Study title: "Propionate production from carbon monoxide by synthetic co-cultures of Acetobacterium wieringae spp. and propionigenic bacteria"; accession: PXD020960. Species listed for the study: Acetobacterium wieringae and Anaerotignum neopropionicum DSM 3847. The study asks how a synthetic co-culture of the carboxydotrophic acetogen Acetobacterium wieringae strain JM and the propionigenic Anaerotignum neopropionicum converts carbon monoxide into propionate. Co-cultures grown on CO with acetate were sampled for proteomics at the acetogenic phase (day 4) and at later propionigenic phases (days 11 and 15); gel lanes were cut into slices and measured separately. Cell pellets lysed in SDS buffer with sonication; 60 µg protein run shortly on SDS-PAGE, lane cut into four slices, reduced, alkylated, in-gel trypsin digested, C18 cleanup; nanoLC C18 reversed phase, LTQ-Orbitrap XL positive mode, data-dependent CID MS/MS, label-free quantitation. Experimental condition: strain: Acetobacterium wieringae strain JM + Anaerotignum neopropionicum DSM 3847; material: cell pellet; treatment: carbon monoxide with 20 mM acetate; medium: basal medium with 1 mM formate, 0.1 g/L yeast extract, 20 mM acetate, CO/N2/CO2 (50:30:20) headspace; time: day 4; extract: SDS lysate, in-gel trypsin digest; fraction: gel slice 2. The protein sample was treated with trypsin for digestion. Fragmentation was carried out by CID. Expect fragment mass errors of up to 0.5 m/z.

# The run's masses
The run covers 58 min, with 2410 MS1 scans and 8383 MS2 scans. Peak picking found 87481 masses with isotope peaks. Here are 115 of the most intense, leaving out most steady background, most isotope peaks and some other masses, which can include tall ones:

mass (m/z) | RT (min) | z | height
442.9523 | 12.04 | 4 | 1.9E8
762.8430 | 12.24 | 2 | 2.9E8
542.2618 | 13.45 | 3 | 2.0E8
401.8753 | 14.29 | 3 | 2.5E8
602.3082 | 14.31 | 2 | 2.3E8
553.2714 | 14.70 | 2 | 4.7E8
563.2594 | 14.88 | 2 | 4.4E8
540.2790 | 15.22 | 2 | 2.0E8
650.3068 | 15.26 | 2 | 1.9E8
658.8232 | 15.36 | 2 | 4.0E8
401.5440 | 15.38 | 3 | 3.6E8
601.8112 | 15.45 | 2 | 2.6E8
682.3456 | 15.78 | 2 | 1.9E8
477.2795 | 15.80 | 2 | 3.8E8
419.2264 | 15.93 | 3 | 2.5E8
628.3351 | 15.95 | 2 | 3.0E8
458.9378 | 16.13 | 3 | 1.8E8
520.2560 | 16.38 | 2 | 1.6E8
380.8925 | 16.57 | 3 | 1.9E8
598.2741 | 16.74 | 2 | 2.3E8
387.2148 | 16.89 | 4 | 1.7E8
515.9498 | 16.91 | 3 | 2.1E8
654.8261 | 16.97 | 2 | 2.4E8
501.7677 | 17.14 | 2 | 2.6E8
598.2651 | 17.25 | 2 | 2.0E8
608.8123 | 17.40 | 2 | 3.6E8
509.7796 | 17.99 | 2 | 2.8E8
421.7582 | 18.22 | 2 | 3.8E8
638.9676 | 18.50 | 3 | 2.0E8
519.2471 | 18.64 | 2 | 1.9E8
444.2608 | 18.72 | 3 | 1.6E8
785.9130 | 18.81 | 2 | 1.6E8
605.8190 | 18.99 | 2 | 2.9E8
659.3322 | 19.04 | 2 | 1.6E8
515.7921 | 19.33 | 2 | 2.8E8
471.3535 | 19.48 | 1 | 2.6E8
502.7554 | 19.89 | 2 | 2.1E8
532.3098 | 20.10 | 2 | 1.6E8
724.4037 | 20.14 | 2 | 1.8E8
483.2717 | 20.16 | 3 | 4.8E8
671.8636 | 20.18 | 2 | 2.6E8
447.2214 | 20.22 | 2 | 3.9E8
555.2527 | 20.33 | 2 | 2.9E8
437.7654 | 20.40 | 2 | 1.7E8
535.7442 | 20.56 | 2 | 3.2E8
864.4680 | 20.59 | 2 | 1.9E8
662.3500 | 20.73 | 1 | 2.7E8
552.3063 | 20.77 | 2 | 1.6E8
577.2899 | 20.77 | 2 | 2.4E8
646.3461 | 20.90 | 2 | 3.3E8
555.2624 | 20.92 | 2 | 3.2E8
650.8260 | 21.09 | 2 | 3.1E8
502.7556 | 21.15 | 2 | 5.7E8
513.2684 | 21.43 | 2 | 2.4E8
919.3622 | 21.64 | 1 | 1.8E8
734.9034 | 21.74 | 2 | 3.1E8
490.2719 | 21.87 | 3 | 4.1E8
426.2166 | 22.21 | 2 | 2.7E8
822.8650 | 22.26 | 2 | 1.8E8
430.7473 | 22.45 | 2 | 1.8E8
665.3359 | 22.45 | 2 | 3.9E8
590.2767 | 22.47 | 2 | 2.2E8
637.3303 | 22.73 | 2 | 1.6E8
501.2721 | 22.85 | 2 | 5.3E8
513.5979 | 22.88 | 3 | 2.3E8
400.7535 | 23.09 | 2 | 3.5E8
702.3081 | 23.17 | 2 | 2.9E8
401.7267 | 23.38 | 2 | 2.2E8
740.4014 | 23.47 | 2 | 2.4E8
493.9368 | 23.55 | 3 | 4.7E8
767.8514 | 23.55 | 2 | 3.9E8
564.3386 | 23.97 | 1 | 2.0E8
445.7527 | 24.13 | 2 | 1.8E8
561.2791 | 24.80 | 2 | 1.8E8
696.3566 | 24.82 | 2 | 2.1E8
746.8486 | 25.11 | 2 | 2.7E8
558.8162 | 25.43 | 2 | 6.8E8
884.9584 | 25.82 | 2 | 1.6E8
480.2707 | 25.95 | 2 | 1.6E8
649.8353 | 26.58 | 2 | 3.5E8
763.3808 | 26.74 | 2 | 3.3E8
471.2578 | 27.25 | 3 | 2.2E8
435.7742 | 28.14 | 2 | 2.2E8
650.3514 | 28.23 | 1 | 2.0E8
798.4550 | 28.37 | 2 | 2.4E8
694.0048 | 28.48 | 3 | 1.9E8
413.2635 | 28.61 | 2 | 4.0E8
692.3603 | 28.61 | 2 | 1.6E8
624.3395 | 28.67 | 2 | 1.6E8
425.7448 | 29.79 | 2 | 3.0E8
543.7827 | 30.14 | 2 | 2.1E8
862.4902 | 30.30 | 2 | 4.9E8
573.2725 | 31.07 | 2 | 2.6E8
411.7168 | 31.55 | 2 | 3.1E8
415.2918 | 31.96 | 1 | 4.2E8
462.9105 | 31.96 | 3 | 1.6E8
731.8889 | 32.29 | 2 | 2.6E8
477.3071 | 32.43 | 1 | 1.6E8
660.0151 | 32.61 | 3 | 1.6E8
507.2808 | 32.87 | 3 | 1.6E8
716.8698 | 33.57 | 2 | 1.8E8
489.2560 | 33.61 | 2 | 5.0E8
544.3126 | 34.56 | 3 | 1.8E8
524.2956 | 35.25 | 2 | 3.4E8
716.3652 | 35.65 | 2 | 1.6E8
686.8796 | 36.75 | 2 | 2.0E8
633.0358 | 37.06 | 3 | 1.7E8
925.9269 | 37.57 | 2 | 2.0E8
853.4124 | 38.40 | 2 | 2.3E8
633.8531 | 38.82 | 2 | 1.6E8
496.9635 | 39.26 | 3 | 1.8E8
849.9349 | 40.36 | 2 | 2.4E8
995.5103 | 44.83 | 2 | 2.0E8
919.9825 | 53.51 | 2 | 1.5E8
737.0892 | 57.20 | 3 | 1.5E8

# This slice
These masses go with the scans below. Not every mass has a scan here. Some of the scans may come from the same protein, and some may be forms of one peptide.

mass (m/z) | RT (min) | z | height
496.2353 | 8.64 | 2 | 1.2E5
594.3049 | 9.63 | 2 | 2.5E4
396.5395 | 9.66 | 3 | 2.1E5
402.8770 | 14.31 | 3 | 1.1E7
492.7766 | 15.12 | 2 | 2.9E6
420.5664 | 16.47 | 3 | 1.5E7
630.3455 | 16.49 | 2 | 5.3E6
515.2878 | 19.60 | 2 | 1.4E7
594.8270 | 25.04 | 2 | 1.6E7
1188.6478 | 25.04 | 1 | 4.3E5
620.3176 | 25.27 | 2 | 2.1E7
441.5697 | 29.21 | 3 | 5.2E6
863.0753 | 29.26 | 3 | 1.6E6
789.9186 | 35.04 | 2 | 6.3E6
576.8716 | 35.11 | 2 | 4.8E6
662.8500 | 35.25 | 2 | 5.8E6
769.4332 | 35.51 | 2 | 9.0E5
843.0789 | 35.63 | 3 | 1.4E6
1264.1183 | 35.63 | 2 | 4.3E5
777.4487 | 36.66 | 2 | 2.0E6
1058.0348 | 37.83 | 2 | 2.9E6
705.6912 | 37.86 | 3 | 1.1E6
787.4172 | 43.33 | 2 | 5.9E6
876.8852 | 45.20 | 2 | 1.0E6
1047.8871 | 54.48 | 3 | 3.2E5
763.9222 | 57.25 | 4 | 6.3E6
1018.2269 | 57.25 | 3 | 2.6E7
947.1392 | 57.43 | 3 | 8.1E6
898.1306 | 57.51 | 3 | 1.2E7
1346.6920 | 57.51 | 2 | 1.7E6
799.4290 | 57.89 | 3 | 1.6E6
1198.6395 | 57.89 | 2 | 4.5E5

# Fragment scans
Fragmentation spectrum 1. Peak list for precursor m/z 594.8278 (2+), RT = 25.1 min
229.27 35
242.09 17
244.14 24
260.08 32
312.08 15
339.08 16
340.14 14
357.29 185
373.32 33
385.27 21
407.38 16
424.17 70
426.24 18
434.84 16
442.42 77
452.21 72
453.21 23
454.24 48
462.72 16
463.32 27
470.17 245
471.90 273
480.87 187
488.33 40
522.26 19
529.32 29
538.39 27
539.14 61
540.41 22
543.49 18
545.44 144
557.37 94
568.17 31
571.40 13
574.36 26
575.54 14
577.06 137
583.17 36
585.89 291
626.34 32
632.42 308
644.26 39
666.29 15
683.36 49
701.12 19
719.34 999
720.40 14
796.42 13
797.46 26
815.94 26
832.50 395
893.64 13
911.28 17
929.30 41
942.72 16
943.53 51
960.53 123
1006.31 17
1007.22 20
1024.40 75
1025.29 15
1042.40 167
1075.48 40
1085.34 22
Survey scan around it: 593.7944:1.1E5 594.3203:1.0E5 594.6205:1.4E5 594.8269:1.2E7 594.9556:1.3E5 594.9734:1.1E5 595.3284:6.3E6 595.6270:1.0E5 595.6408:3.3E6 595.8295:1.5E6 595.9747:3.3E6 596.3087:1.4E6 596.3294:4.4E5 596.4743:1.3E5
Call: LDQLSSGDLIK
Reliability: 99%
Annotated peaks: b2 229.27 | y2 260.08 | b3 357.29 | y3 373.32 | b4-H2O 452.21 | b4 470.17 | y9-H2O^2+ 471.90 | y9^2+ 480.87 | y4 488.33 | y10^2+ 538.39 | b5-H2O 539.14 | b5-NH3 540.41 | y5 545.44 | b5 557.37 | precursor-H2O^2+ 585.89 | b6-H2O 626.34 | y6 632.42 | b6 644.26 | b7-H2O 683.36 | y7 719.34 | y7 M+1 720.40 | y8 832.50 | b9 929.30 | y9-NH3 943.53 | y9 960.53 | b10-H2O 1024.40 | b10-H2O M+1 1025.29 | b10 1042.40 | y10 1075.48

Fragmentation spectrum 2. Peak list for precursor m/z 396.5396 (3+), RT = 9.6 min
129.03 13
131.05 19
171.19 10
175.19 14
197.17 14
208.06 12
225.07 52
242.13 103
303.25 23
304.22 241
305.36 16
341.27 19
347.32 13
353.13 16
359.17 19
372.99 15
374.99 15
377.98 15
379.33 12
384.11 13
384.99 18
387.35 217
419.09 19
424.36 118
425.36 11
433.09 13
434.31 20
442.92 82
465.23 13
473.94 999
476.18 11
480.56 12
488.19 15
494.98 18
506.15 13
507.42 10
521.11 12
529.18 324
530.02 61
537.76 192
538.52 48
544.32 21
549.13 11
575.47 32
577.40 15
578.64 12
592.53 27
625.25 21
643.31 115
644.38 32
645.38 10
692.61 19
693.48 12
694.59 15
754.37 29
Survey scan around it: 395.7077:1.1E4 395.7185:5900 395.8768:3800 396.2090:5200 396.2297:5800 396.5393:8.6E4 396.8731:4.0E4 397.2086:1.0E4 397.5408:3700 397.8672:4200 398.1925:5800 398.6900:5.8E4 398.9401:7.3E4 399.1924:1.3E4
Call: IQVGNEKDER
Reliability: 99%
Annotated peaks: b2-NH3 225.07 | b2 242.13 | y2 304.22 | y7^2+ 424.36 | b8^2+ 442.92 | y8^2+ 473.94 | y9^2+ 537.76

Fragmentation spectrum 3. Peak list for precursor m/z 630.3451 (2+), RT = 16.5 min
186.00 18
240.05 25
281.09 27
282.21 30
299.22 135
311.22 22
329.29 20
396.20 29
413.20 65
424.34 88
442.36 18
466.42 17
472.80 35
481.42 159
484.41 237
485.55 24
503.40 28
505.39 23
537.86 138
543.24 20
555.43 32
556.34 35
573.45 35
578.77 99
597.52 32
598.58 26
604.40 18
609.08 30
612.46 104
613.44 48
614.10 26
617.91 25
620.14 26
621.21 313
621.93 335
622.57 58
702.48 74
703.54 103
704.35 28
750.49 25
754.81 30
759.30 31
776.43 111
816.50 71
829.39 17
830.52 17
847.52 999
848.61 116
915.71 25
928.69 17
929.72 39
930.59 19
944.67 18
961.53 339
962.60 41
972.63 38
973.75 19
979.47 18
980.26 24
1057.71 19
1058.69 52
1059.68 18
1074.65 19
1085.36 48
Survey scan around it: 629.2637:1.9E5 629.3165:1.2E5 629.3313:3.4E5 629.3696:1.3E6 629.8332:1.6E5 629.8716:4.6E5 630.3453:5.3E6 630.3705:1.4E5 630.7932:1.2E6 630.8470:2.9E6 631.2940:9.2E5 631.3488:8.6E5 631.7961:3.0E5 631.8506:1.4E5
Call: NALNPEHPVIR
Reliability: 99%
Annotated peaks: b3-NH3 282.21 | b3 299.22 | y5^2+ 311.22 | b4-NH3 396.20 | b4 413.20 | y7^2+ 424.34 | y8^2+ 481.42 | y4 484.41 | y4 M+1 485.55 | y9^2+ 537.86 | y10^2+ 573.45 | precursor-H2O^2+ 621.21 | y6 750.49 | b7-NH3 759.30 | b7 776.43 | y7 847.52 | y7 M+1 848.61 | y8 961.53 | y8 M+1 962.60 | b9 972.63 | b9 M+1 973.75

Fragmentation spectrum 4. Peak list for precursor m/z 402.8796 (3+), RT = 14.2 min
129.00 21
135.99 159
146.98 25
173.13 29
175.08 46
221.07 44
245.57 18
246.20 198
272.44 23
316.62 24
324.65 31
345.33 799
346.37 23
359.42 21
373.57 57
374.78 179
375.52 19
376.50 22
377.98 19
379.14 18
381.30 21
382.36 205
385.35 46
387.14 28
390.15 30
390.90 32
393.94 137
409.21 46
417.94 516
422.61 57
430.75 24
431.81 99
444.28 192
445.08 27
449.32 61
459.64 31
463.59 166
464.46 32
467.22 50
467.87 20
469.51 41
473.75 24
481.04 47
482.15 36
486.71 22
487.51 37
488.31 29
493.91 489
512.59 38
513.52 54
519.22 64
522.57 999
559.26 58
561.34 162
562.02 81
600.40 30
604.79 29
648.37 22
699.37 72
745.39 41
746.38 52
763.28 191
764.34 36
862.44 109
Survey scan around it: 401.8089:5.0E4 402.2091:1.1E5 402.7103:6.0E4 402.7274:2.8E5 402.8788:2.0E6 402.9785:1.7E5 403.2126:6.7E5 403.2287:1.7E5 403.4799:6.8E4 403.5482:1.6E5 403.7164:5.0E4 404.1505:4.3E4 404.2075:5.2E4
Call: YGVRGDDVVAR
Reliability: 99%
Annotated peaks: imm. Y 135.99 | y1 175.08 | b2 221.07 | y2 246.20 | b6^2+ 324.65 | y3 345.33 | b7^2+ 382.36 | b8^2+ 431.81 | y4 or y8^2+ 444.28 | y9^2+ 493.91 | y10^2+ 522.57 | y5 559.26 | b6 648.37 | b7 763.28 | b7 M+1 764.34 | b8 862.44

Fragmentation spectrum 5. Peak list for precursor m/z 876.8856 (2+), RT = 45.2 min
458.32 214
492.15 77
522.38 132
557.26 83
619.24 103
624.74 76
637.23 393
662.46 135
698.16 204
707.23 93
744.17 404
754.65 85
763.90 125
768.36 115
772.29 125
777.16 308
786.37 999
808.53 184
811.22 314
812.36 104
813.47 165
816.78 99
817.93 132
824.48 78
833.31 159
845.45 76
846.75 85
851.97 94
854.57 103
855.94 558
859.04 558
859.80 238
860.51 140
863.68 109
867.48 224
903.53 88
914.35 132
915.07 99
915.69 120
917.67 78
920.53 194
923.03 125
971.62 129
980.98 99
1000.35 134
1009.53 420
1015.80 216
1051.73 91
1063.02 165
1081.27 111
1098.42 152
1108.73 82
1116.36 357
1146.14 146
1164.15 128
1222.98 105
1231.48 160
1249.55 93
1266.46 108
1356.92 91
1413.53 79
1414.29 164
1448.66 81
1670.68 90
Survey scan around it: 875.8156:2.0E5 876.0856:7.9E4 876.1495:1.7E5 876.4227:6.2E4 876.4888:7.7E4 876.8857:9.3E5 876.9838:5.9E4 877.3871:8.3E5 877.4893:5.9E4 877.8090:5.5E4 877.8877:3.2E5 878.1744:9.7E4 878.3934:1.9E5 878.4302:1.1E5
Call: TC(+57.02)FLDPFQGTVM(+15.99)ASY
Reliability: 80%
Annotated peaks: b4 522.38 | b5-H2O 619.24 | b5 637.23 | y7 744.17 | b8 1009.53 | y10-H2O 1098.42 | y10 1116.36 | y11 1231.48 | b11-NH3 1249.55 | b11 1266.46 | b12 1413.53

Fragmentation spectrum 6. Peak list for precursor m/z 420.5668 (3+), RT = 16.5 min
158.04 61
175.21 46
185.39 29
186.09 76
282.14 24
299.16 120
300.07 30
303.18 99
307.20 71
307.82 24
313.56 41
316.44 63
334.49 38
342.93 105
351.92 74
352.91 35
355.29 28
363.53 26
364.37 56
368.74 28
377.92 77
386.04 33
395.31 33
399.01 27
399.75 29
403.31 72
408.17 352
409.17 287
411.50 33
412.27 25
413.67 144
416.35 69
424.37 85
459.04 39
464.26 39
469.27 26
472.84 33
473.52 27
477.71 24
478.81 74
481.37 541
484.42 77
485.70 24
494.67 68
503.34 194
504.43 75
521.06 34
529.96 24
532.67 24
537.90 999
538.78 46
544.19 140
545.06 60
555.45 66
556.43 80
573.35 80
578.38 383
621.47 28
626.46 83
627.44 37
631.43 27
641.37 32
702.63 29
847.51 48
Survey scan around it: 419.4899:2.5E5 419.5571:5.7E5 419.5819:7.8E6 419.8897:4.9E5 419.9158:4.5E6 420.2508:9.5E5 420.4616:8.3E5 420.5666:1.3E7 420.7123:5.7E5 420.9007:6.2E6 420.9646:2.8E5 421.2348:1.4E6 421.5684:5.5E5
The same neutral mass as scan 3, in a different charge state and at about the same time. Shared peaks include scan 3's b3, y4, y7, y7^2+, y8^2+, y9^2+ and y10^2+.
Call: NALNPEHPVIR
Reliability: 99%
Annotated peaks: y1 175.21 | b2 186.09 | b3 299.16 | y7^2+ 424.37 | y8^2+ 481.37 | y4 484.42 | y9^2+ 537.90 | y10^2+ 573.35 | y5 621.47 | y7 847.51

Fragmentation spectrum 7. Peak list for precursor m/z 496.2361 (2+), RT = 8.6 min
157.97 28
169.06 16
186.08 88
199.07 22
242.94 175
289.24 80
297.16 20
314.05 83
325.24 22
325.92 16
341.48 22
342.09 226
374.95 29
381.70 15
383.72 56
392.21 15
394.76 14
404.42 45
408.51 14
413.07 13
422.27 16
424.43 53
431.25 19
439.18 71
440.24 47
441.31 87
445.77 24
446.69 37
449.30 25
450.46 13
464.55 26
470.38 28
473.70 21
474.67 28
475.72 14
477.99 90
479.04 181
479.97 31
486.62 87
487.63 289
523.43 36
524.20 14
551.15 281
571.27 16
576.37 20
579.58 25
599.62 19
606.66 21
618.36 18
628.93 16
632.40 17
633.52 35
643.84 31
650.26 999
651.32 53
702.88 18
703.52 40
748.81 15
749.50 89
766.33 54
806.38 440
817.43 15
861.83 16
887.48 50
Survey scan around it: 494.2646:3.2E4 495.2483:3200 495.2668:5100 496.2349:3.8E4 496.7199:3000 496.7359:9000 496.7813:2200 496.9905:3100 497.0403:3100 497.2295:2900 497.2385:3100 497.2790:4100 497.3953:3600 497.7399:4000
Call: NAGVVM(+15.99)DNR
Reliability: 99%
Annotated peaks: b2 186.08 | b3 242.94 | y2 289.24 | b4-NH3 325.24 | b4 342.09 | y8^2+ 439.18 | b5 441.31 | y4 551.15 | y5 650.26 | y5 M+1 651.32 | y6 749.50 | y7 806.38

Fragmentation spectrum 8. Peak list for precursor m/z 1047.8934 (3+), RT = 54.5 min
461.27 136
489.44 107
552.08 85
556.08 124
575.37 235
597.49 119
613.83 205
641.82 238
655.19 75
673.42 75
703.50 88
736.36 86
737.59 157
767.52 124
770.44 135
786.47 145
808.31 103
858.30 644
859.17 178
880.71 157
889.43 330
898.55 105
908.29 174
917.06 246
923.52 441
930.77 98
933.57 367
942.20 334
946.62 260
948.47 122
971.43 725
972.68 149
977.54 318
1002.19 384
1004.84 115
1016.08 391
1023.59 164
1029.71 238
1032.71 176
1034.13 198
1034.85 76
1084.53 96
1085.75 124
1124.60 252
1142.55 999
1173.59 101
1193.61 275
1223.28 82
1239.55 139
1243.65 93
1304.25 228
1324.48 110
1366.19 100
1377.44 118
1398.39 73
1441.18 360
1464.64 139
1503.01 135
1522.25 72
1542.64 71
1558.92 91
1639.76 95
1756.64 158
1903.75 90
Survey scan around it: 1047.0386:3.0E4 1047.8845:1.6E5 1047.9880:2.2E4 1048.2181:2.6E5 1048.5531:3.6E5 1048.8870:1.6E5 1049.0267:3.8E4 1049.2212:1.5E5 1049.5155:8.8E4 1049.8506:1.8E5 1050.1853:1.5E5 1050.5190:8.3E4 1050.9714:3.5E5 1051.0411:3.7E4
Call: VIPGTEEYIPC(+57.02)DTLLLSVGLIPENEITR
Reliability: 90%
Annotated peaks: b6 597.49 | y12-H2O^2+ 655.19 | y7 858.30 | y7 M+1 859.17 | b8 889.43 | b16^2+ 908.29 | y17^2+ 942.20 | y8 971.43 | b9 1002.19 | b19^2+ 1029.71 | y9 1084.53 | y10-NH3 1124.60 | b21^2+ 1142.55 | b25^2+ 1377.44 | y27^2+ 1522.25

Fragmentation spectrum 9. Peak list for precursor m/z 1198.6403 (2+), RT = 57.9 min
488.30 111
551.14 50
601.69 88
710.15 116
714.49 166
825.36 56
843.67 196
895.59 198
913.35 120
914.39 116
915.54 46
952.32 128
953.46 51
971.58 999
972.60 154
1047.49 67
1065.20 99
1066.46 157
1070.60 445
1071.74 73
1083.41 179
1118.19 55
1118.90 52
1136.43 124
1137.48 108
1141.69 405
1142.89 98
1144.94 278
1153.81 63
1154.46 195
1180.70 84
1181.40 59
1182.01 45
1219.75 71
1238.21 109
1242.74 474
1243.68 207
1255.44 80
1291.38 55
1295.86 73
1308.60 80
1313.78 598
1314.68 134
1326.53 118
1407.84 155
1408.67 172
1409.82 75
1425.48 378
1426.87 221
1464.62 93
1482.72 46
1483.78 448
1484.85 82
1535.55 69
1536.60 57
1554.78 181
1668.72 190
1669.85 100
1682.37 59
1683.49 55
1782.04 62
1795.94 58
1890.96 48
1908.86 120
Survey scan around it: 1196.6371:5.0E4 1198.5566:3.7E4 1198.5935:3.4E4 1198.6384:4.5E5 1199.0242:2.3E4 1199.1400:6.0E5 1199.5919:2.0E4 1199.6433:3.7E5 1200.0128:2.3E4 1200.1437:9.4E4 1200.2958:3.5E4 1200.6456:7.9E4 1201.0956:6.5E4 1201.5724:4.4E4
Call: EDLGEALNAGLATAVGAEIIEAIR
Reliability: 99%
Annotated peaks: y4 488.30 | b7-H2O 710.15 | y6 714.49 | y7 843.67 | b9 913.35 | b10-H2O 952.32 | y9 971.58 | y9 M+1 972.60 | b11-NH3 1066.46 | y10 1070.60 | y10 M+1 1071.74 | b11 1083.41 | b12-H2O 1136.43 | y11 1141.69 | y11 M+1 1142.89 | b12 1154.46 | y12 1242.74 | y12 M+1 1243.68 | b13 1255.44 | y13-H2O 1295.86 | b14-H2O 1308.60 | y13 1313.78 | y13 M+1 1314.68 | b14 1326.53 | b15-H2O 1407.84 | b15-NH3 1408.67 | b15 1425.48 | y14 1426.87 | b16-H2O 1464.62 | b16 1482.72 | y15 1483.78 | y15 M+1 1484.85 | b17-H2O 1535.55 | y16 1554.78 | y17 1668.72 | y17 M+1 1669.85 | y18 1782.04 | b19 1795.94 | b20-H2O 1890.96 | b20 1908.86

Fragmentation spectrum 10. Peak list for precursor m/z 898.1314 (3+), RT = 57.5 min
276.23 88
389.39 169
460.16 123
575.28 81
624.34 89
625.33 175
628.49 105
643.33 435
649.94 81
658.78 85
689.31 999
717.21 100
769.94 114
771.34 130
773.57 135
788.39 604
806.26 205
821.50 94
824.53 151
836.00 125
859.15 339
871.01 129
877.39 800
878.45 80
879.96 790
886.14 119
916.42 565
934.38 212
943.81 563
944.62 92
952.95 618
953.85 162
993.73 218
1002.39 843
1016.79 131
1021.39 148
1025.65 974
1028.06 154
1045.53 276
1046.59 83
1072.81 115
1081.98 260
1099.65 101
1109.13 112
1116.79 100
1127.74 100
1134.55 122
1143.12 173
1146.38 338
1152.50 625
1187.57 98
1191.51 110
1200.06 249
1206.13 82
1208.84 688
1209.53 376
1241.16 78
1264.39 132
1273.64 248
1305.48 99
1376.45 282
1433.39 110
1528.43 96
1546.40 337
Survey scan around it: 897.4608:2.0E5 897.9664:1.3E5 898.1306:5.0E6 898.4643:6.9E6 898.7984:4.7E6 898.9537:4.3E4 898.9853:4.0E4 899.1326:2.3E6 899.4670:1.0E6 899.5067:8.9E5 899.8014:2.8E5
Call: SLTDLIYAGSNAVAGLTEGAVNDAIEK
Reliability: 99%
Annotated peaks: y2 276.23 | y3 389.39 | y4 460.16 | y5 575.28 | b6-H2O 625.33 | b6 643.33 | y13-H2O^2+ 649.94 | y13^2+ 658.78 | y6 689.31 | b15^2+ 717.21 | y7-NH3 771.34 | y7 788.39 | b7 806.26 | b17^2+ 824.53 | y8 859.15 | y18-H2O^2+ 871.01 | b8 877.39 | b8 M+1 878.45 | y18^2+ 879.96 | y9 916.42 | b9 934.38 | y20^2+ 943.81 | b20^2+ 952.95 | b21^2+ 1002.39 | b10 1021.39 | y21^2+ 1025.65 | y10 1045.53 | y10 M+1 1046.59 | y22^2+ 1081.98 | y11 1146.38 | b24^2+ 1152.50 | b25-H2O^2+ 1200.06 | b25^2+ 1208.84 | b26^2+ 1273.64 | b13 1305.48 | b14 1376.45

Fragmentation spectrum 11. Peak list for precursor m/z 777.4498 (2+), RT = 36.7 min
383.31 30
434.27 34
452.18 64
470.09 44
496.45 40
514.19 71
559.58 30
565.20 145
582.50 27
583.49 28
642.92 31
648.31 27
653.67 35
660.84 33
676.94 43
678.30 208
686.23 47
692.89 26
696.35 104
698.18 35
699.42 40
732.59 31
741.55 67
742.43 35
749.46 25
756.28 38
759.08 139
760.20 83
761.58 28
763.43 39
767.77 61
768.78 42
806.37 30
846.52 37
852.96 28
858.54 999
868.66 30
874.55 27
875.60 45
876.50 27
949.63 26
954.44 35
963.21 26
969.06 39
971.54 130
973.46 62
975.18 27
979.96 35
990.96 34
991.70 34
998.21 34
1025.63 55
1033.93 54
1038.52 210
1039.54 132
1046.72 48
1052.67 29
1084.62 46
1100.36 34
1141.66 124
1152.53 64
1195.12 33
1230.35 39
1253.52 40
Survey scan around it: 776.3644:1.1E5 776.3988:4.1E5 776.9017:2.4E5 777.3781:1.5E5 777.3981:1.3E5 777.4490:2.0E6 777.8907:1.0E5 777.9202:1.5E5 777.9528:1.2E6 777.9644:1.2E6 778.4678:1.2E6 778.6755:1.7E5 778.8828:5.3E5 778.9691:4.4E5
Compared with scan 8, this peptide measures about 1587.77 Da lighter. The peaks in common include that scan's y7, y8 and y9.
Call: LLSVGLIPENEITR
Reliability: 90%
Annotated peaks: b5-H2O 452.18 | b6-H2O 565.20 | b6 583.49 | b7-H2O 678.30 | b7 696.35 | y6 761.58 | y7 858.54 | y8 971.54 | y9 1084.62 | y10 1141.66

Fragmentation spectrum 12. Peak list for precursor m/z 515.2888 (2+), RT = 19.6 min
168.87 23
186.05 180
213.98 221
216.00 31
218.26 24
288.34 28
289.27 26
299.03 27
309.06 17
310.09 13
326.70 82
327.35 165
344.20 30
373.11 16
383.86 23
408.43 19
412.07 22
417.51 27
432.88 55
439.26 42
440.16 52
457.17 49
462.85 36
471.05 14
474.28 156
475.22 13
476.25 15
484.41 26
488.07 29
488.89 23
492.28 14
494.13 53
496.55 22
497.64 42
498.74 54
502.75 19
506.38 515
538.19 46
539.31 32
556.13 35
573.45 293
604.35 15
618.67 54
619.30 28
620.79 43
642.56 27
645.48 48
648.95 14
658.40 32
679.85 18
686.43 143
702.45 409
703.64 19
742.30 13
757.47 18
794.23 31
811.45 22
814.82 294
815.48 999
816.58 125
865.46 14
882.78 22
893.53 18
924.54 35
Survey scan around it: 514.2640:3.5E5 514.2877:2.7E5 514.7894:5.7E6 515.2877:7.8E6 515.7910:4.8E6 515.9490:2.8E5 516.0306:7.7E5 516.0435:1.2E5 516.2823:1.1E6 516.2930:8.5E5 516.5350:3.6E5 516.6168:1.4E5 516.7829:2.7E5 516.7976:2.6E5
Call: TNGAIVGELR
Reliability: 99%
Annotated peaks: b2 216.00 | y2 288.34 | b4-NH3 327.35 | b4 344.20 | b5-H2O 439.26 | b5-NH3 440.16 | y4 474.28 | y4 M+1 475.22 | precursor-H2O^2+ 506.38 | b6-H2O 538.19 | y5 573.45 | y6 686.43

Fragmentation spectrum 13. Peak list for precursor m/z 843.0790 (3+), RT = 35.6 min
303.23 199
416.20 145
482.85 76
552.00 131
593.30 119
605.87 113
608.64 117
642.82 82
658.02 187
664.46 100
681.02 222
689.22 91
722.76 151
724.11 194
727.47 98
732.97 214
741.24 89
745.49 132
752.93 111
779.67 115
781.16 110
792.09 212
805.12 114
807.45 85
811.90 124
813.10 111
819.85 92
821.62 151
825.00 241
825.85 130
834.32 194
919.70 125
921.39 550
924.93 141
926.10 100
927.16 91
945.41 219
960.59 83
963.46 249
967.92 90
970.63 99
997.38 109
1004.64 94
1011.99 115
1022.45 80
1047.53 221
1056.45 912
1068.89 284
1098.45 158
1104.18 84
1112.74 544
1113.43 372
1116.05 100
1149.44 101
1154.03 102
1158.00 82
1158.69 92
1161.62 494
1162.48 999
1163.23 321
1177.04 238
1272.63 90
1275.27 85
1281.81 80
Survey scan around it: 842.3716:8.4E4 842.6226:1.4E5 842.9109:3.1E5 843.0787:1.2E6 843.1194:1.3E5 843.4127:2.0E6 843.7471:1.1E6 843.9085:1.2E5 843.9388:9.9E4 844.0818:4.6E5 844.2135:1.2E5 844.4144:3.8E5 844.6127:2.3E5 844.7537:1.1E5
Call: VLAGEQFSSLEEYEGDSGNVIVGK
Reliability: 90%
Annotated peaks: y3 303.23 | y4 416.20 | b13^2+ or b7-H2O 727.47 | b7 745.49 | b14^2+ 792.09 | y15^2+ 805.12 | b17^2+ 921.39 | y10 945.41 | b20-H2O^2+ 1047.53 | b20^2+ 1056.45 | b21-H2O^2+ 1104.18 | b21^2+ 1112.74 | y22^2+ 1158.00 | b11 1161.62 | b22^2+ 1162.48 | b12-H2O 1272.63

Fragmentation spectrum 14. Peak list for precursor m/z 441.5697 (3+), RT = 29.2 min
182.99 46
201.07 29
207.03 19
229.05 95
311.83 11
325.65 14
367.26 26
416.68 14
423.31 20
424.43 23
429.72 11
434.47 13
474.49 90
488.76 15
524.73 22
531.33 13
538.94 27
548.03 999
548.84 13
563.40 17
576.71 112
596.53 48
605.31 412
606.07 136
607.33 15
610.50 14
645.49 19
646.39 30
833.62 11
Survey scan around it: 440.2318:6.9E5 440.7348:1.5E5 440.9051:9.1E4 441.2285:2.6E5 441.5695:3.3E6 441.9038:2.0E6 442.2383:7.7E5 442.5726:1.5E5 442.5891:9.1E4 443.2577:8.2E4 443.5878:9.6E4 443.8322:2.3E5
Call: LDFDRLESISK
Reliability: 99%
Annotated peaks: a2 201.07 | b2 229.05 | y8^2+ 474.49 | y9-H2O^2+ 538.94 | y9^2+ 548.03 | y5 563.40 | y10-H2O^2+ 596.53 | y10^2+ 605.31

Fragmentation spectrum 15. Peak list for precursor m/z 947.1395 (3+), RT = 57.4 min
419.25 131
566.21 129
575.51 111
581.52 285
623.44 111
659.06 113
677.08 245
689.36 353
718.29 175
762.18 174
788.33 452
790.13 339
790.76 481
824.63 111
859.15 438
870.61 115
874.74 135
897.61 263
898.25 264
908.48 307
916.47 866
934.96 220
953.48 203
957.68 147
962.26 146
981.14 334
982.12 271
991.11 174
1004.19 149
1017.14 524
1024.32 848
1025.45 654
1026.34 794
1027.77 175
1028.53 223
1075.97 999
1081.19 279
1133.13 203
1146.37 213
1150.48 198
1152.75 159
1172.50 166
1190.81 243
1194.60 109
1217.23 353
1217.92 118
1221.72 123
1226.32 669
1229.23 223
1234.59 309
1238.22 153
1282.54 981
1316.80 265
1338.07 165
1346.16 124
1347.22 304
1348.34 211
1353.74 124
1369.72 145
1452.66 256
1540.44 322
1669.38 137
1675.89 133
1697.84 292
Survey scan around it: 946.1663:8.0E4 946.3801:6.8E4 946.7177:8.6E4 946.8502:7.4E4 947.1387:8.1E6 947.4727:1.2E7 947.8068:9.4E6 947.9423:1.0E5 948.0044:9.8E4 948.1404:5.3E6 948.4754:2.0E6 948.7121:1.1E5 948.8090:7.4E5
Against scan 10, this peptide measures about 147.02 Da heavier. Recurring here: that scan's y6, y7, y8, y9 and y11. Shifted by that mass, divided by the ion's charge: scan 10's b7 to 953.48 (b8 here), b8 to 1024.32 (b9 here), b13 to 1452.66 (b14 here), b15^2+ to 790.76 (b16^2+ here), b20^2+ to 1026.34 (b21^2+ here).
Call: M(+15.99)SLTDLIYAGSNAVAGLTEGAVNDAIEK
Reliability: 99%
Annotated peaks: y13^2+ or b6-H2O 659.06 | b6 677.08 | y6 689.36 | y7 788.33 | b16^2+ 790.76 | y8 859.15 | b18^2+ or y9-H2O 898.25 | y19^2+ 908.48 | y9 916.47 | y20-H2O^2+ 934.96 | b8 953.48 | b19^2+ 962.26 | b20^2+ 991.11 | b9 1024.32 | b21^2+ 1026.34 | b22^2+ 1075.97 | b23^2+ 1133.13 | y11 1146.37 | b11-H2O 1150.48 | b24^2+ 1190.81 | b25-H2O^2+ 1217.23 | b25^2+ 1226.32 | b12 or b26^2+ 1282.54 | y13 1316.80 | b13 1353.74 | b14 1452.66

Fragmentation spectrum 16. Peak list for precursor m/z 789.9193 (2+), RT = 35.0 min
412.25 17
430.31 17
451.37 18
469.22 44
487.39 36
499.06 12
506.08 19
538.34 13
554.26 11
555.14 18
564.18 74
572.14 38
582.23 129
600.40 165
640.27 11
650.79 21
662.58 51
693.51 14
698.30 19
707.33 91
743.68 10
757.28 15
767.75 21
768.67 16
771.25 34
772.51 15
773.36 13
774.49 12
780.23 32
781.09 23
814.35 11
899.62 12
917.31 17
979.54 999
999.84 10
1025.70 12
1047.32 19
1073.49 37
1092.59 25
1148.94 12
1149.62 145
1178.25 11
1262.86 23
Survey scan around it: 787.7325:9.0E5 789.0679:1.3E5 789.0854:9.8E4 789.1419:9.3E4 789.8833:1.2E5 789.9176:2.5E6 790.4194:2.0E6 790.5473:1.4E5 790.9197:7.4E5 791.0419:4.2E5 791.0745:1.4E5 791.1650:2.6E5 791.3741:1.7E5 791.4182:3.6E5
Call: TSGAIGIPGYRPSGVF
Reliability: 90%
Annotated peaks: b6-H2O 469.22 | b6 487.39 | b7-H2O 582.23 | b7 600.40 | y6 662.58 | b15^2+ 707.33 | y9 979.54 | b11 1073.49 | y10 1092.59 | y11 1149.62 | y12 1262.86

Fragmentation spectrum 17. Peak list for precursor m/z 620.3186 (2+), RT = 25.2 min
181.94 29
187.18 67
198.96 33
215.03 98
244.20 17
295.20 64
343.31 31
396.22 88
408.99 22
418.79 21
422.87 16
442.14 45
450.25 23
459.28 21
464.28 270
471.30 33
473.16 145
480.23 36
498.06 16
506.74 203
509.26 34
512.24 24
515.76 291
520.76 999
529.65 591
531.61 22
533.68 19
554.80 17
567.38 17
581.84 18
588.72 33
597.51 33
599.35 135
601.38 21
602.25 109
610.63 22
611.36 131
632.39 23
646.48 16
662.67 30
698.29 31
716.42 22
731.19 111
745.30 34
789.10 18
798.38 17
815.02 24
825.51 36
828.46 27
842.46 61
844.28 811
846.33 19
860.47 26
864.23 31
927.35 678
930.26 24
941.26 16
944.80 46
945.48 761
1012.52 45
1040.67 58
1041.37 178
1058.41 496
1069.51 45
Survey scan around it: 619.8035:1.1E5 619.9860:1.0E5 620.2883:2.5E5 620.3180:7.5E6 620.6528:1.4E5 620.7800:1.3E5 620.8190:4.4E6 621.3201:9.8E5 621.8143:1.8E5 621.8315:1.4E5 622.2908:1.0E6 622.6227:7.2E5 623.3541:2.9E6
Call: VVDKC(+57.02)EITIY
Reliability: 99%
Annotated peaks: y1 181.94 | b2 198.96 | y2 295.20 | y3 396.22 | b4 442.14 | b8^2+ 473.16 | y4 509.26 | b9^2+ 529.65 | b5 602.25 | precursor-H2O^2+ 611.36 | b6 731.19 | b7 844.28 | b8-H2O 927.35 | b8 945.48 | y8 1041.37 | b9 1058.41

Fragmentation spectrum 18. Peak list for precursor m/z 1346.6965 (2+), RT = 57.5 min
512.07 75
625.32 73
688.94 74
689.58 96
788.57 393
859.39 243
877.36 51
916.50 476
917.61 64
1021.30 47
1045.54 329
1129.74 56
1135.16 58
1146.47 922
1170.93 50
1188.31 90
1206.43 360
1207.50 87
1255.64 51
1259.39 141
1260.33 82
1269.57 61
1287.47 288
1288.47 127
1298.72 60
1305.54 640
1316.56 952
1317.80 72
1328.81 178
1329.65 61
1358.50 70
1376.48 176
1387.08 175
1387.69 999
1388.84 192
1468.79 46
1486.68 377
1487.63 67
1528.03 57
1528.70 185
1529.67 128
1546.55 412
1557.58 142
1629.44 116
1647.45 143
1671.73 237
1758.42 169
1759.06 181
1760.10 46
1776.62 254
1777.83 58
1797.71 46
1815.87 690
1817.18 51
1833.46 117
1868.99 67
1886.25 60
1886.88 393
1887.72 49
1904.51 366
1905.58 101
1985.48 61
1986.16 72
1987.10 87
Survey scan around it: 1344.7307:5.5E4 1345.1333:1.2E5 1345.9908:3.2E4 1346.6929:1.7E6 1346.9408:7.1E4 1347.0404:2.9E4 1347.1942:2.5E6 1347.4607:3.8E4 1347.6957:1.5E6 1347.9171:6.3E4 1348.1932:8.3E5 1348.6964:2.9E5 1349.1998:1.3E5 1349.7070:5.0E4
The same neutral mass as scan 10, at another charge and at about the same time. Recurring here: that scan's b8, b10, b13, b14, y7, y9, y10 and y11.
Call: SLTDLIYAGSNAVAGLTEGAVNDAIEK
Reliability: 99%
Annotated peaks: b5-H2O 512.07 | b6-H2O 625.32 | y7 788.57 | y8 or b8-H2O 859.39 | b8 877.36 | y9 916.50 | y9 M+1 917.61 | b10 1021.30 | y10 1045.54 | y11 1146.47 | b12-H2O 1188.31 | b12 1206.43 | b12 M+1 1207.50 | y12 1259.39 | y12 M+1 1260.33 | b13-H2O 1287.47 | b13-H2O M+1 1288.47 | y13-H2O 1298.72 | b13 1305.54 | y13 1316.56 | b14-H2O 1358.50 | b14 1376.48 | y14 1387.69 | y14 M+1 1388.84 | y15-H2O 1468.79 | y15 1486.68 | y15 M+1 1487.63 | b16-H2O 1528.70 | b16 1546.55 | y16 1557.58 | y17 1671.73 | y18 or b18-H2O 1759.06 | b18 1776.62 | y19-H2O 1797.71 | y19 1815.87 | y20-H2O 1868.99 | y20 1886.88

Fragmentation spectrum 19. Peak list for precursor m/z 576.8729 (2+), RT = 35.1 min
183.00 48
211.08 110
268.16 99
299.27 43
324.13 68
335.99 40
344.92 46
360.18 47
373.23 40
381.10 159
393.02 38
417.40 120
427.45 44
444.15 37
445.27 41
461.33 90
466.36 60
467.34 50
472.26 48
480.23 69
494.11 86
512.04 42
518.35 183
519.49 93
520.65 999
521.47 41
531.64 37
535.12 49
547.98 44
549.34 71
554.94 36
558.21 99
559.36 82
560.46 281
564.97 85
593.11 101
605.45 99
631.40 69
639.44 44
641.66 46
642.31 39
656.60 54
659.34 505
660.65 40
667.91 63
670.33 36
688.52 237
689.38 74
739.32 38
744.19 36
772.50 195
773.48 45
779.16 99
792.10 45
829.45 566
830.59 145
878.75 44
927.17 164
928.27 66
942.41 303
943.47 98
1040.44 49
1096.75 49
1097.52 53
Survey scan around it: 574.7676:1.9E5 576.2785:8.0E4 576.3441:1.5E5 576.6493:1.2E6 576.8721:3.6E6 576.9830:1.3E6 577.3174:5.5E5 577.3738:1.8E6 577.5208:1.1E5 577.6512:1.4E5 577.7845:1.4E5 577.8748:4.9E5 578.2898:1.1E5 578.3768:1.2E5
Call: LPLGIVVTVGGK
Reliability: 99%
Annotated peaks: a2 183.00 | b2 211.08 | b3 324.13 | y4 360.18 | b4 381.10 | y5-NH3 444.15 | y5 461.33 | a5 466.36 | b5 494.11 | y11^2+ 520.65 | y6 560.46 | b6 593.11 | y7-NH3 642.31 | y7 659.34 | y8 772.50 | y8 M+1 773.48 | y9 829.45 | y9 M+1 830.59 | y10 942.41 | y10 M+1 943.47

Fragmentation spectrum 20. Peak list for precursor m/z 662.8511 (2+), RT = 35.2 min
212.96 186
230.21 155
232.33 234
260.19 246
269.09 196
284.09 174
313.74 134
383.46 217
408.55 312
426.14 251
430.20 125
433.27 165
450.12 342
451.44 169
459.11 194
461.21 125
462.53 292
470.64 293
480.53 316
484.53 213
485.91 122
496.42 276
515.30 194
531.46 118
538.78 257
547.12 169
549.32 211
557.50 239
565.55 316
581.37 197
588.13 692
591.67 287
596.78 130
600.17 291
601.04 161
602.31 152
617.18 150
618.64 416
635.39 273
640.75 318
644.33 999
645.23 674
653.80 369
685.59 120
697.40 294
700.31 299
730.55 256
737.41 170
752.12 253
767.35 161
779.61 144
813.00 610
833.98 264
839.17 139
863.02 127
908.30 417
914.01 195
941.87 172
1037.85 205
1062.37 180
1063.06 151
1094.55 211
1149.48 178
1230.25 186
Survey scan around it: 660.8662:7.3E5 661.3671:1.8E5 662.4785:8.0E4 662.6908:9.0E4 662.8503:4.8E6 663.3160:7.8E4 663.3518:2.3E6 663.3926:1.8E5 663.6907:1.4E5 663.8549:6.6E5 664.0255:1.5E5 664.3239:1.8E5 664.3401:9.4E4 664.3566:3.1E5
Call: no confident match

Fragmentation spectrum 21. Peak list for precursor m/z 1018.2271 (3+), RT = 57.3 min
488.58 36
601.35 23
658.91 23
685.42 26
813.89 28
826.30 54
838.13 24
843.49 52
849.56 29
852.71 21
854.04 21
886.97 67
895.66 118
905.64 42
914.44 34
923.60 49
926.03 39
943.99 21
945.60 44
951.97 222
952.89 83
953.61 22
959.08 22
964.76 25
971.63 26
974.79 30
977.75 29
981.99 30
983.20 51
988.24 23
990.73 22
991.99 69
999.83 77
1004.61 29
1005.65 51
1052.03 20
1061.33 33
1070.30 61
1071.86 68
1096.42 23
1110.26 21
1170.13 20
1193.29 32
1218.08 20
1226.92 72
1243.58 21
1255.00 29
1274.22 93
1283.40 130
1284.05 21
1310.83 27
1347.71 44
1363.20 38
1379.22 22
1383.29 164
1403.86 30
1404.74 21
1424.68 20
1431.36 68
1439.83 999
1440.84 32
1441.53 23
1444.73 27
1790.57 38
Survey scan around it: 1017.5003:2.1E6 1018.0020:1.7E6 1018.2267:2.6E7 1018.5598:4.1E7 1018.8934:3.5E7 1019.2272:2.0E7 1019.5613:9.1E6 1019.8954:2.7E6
Call: SLITNKEDLGEALNAGLATAVGAEIIEAIR
Reliability: 90%
Annotated peaks: y5 601.35 | b16^2+ 813.89 | y7 843.49 | y8 914.44 | y28^3+ 951.97 | y9-H2O 953.61 | y9 971.63 | b22^2+ 1070.30 | b25^2+ 1226.92 | b26-H2O^2+ 1274.22 | b26^2+ 1283.40 | b27^2+ 1347.71 | b28^2+ 1383.29 | b29^2+ 1439.83

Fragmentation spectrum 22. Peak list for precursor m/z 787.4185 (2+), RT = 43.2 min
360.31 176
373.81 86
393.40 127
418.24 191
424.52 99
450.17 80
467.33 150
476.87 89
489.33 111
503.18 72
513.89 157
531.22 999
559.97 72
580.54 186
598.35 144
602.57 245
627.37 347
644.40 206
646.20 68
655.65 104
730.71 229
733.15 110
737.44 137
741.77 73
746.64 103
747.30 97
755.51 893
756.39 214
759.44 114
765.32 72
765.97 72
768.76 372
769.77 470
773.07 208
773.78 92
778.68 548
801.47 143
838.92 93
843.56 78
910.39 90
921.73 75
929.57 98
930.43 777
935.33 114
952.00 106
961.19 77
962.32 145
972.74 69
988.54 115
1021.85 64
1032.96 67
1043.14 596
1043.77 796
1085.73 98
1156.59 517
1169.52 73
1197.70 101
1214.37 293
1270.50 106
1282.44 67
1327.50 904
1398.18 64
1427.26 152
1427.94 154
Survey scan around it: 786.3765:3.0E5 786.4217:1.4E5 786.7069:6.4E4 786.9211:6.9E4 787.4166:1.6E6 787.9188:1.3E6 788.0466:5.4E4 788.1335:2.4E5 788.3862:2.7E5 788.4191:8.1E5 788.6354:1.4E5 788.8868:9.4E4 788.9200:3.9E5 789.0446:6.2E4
Call: M(+15.99)VGNIIEQALEGGVK
Reliability: 99%
Annotated peaks: y4 360.31 | b4 418.24 | y5 489.33 | a5 503.18 | b5 531.22 | b6-NH3 627.37 | b6 644.40 | precursor-H2O^2+ 778.68 | y8 801.47 | y9 930.43 | y10 1043.77 | b10 1085.73 | y11 1156.59 | b11 1214.37 | y12 1270.50 | y13 1327.50

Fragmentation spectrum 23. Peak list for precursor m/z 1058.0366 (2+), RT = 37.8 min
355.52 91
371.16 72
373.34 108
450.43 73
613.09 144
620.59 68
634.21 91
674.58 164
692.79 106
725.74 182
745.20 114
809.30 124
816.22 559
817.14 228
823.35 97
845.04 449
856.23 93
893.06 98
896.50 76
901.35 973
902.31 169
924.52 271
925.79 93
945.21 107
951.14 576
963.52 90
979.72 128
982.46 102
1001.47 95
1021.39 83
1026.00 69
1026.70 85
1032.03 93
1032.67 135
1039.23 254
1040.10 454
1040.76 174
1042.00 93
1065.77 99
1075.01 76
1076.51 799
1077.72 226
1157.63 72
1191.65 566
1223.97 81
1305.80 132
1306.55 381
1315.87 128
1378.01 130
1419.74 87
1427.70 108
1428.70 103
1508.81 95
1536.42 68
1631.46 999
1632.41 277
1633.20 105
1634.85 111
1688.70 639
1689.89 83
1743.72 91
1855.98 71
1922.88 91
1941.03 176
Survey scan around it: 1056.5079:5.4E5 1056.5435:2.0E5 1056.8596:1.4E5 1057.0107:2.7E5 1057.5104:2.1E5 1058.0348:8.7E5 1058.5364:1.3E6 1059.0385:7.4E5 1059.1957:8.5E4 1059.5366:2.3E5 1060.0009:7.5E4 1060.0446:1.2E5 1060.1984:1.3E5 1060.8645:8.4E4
Call: ITVIGPDIDDPSFADADVVR
Reliability: 99%
Annotated peaks: y3 373.34 | y7 745.20 | b8 809.30 | y15^2+ 816.22 | y16^2+ 845.04 | a9 896.50 | y17^2+ 901.35 | b9 924.52 | y18^2+ 951.14 | y19^2+ 1001.47 | b10-H2O 1021.39 | y10 1076.51 | y11 1191.65 | y12 1306.55 | y13 1419.74 | y15 1631.46 | y15 M+1 1632.41 | y16 1688.70 | y16 M+1 1689.89 | b19-H2O 1922.88 | b19 1941.03

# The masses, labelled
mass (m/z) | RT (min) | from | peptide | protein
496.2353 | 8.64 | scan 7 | NAGVVM(+15.99)DNR | FAD-binding protein (A0A5D0WIT0)
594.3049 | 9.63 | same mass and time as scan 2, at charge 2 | IQVGNEKDER | Aryl-sulfate sulfotransferase (A0ABY6HEF9)
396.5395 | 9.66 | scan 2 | IQVGNEKDER | Aryl-sulfate sulfotransferase (A0ABY6HEF9)
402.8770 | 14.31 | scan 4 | YGVRGDDVVAR | Diguanylate cyclase (A0A5D0WQN4)
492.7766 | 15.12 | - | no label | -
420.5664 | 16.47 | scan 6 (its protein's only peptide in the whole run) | NALNPEHPVIR | Pyruvate:ferredoxin oxidoreductase (A0A136WEC6) (rests on one peptide)
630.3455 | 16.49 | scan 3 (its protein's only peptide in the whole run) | NALNPEHPVIR | Pyruvate:ferredoxin oxidoreductase (A0A136WEC6) (rests on one peptide)
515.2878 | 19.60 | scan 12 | TNGAIVGELR | FAD-binding protein (A0A5D0WIT0)
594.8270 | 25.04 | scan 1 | LDQLSSGDLIK | Aryl-sulfate sulfotransferase (A0ABY6HEF9)
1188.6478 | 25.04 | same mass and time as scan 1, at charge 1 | LDQLSSGDLIK | Aryl-sulfate sulfotransferase (A0ABY6HEF9)
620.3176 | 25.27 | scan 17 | VVDKC(+57.02)EITIY | CO-methylating acetyl-CoA synthase (A0A1F2PET3)
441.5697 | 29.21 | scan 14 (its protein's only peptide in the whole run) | LDFDRLESISK | fba (rests on one peptide)
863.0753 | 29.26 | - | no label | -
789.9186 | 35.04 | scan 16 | TSGAIGIPGYRPSGVF | FAD-binding protein (A0A5D0WIT0)
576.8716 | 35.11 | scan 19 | LPLGIVVTVGGK | CO-methylating acetyl-CoA synthase (A0A1F2PET3)
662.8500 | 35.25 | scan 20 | no label | -
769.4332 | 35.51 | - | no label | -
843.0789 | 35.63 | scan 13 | VLAGEQFSSLEEYEGDSGNVIVGK | Diguanylate cyclase (A0A5D0WQN4)
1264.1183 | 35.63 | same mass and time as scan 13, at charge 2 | VLAGEQFSSLEEYEGDSGNVIVGK | Diguanylate cyclase (A0A5D0WQN4)
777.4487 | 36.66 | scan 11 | LLSVGLIPENEITR | FAD-binding protein (A0A5D0WIT0)
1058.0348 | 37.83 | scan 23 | ITVIGPDIDDPSFADADVVR | CO-methylating acetyl-CoA synthase (A0A1F2PET3)
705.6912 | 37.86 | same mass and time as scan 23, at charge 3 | ITVIGPDIDDPSFADADVVR | CO-methylating acetyl-CoA synthase (A0A1F2PET3)
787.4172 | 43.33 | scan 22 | M(+15.99)VGNIIEQALEGGVK | CO-methylating acetyl-CoA synthase (A0A1F2PET3)
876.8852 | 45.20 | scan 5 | TC(+57.02)FLDPFQGTVM(+15.99)ASY (uncertain) | Leucine-, isoleucine-, valine-, threonine-, and alanine-binding protein (A0A136WHP6), if the peptide is right
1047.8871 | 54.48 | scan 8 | VIPGTEEYIPC(+57.02)DTLLLSVGLIPENEITR | FAD-binding protein (A0A5D0WIT0)
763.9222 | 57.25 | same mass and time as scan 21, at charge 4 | SLITNKEDLGEALNAGLATAVGAEIIEAIR | CO-methylating acetyl-CoA synthase (A0A1F2PET3)
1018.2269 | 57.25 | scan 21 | SLITNKEDLGEALNAGLATAVGAEIIEAIR | CO-methylating acetyl-CoA synthase (A0A1F2PET3)
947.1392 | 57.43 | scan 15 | M(+15.99)SLTDLIYAGSNAVAGLTEGAVNDAIEK | CO-methylating acetyl-CoA synthase (A0A1F2PET3)
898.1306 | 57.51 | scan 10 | SLTDLIYAGSNAVAGLTEGAVNDAIEK | CO-methylating acetyl-CoA synthase (A0A1F2PET3)
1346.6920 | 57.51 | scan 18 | SLTDLIYAGSNAVAGLTEGAVNDAIEK | CO-methylating acetyl-CoA synthase (A0A1F2PET3)
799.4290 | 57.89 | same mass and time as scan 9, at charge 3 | EDLGEALNAGLATAVGAEIIEAIR | CO-methylating acetyl-CoA synthase (A0A1F2PET3)
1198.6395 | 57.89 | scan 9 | EDLGEALNAGLATAVGAEIIEAIR | CO-methylating acetyl-CoA synthase (A0A1F2PET3)

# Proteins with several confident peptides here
- Scans 1 and 2: 2 peptides of Aryl-sulfate sulfotransferase (LNN31_00310, A0ABY6HEF9). These scans cover residues 101-121 of its 494 residues.
- Scans 4 and 13: 2 peptides of Diguanylate cyclase (FXB42_05900, A0A5D0WQN4). These scans cover residues 110-133 and 245-255 of its 330 residues.
- Scans 7, 8, 11, 12 and 16: 5 peptides of FAD-binding protein (FXB42_16685, A0A5D0WIT0). These scans cover residues 126-141 and 241-287 of its 423 residues.
- Scans 9, 10, 15, 17, 18, 19, 21, 22 and 23: 8 peptides of CO-methylating acetyl-CoA synthase (ACWI_29210, A0A1F2PET3). These scans cover residues 1-28, 70-99, 164-178, 343-374 and 440-449 of its 711 residues.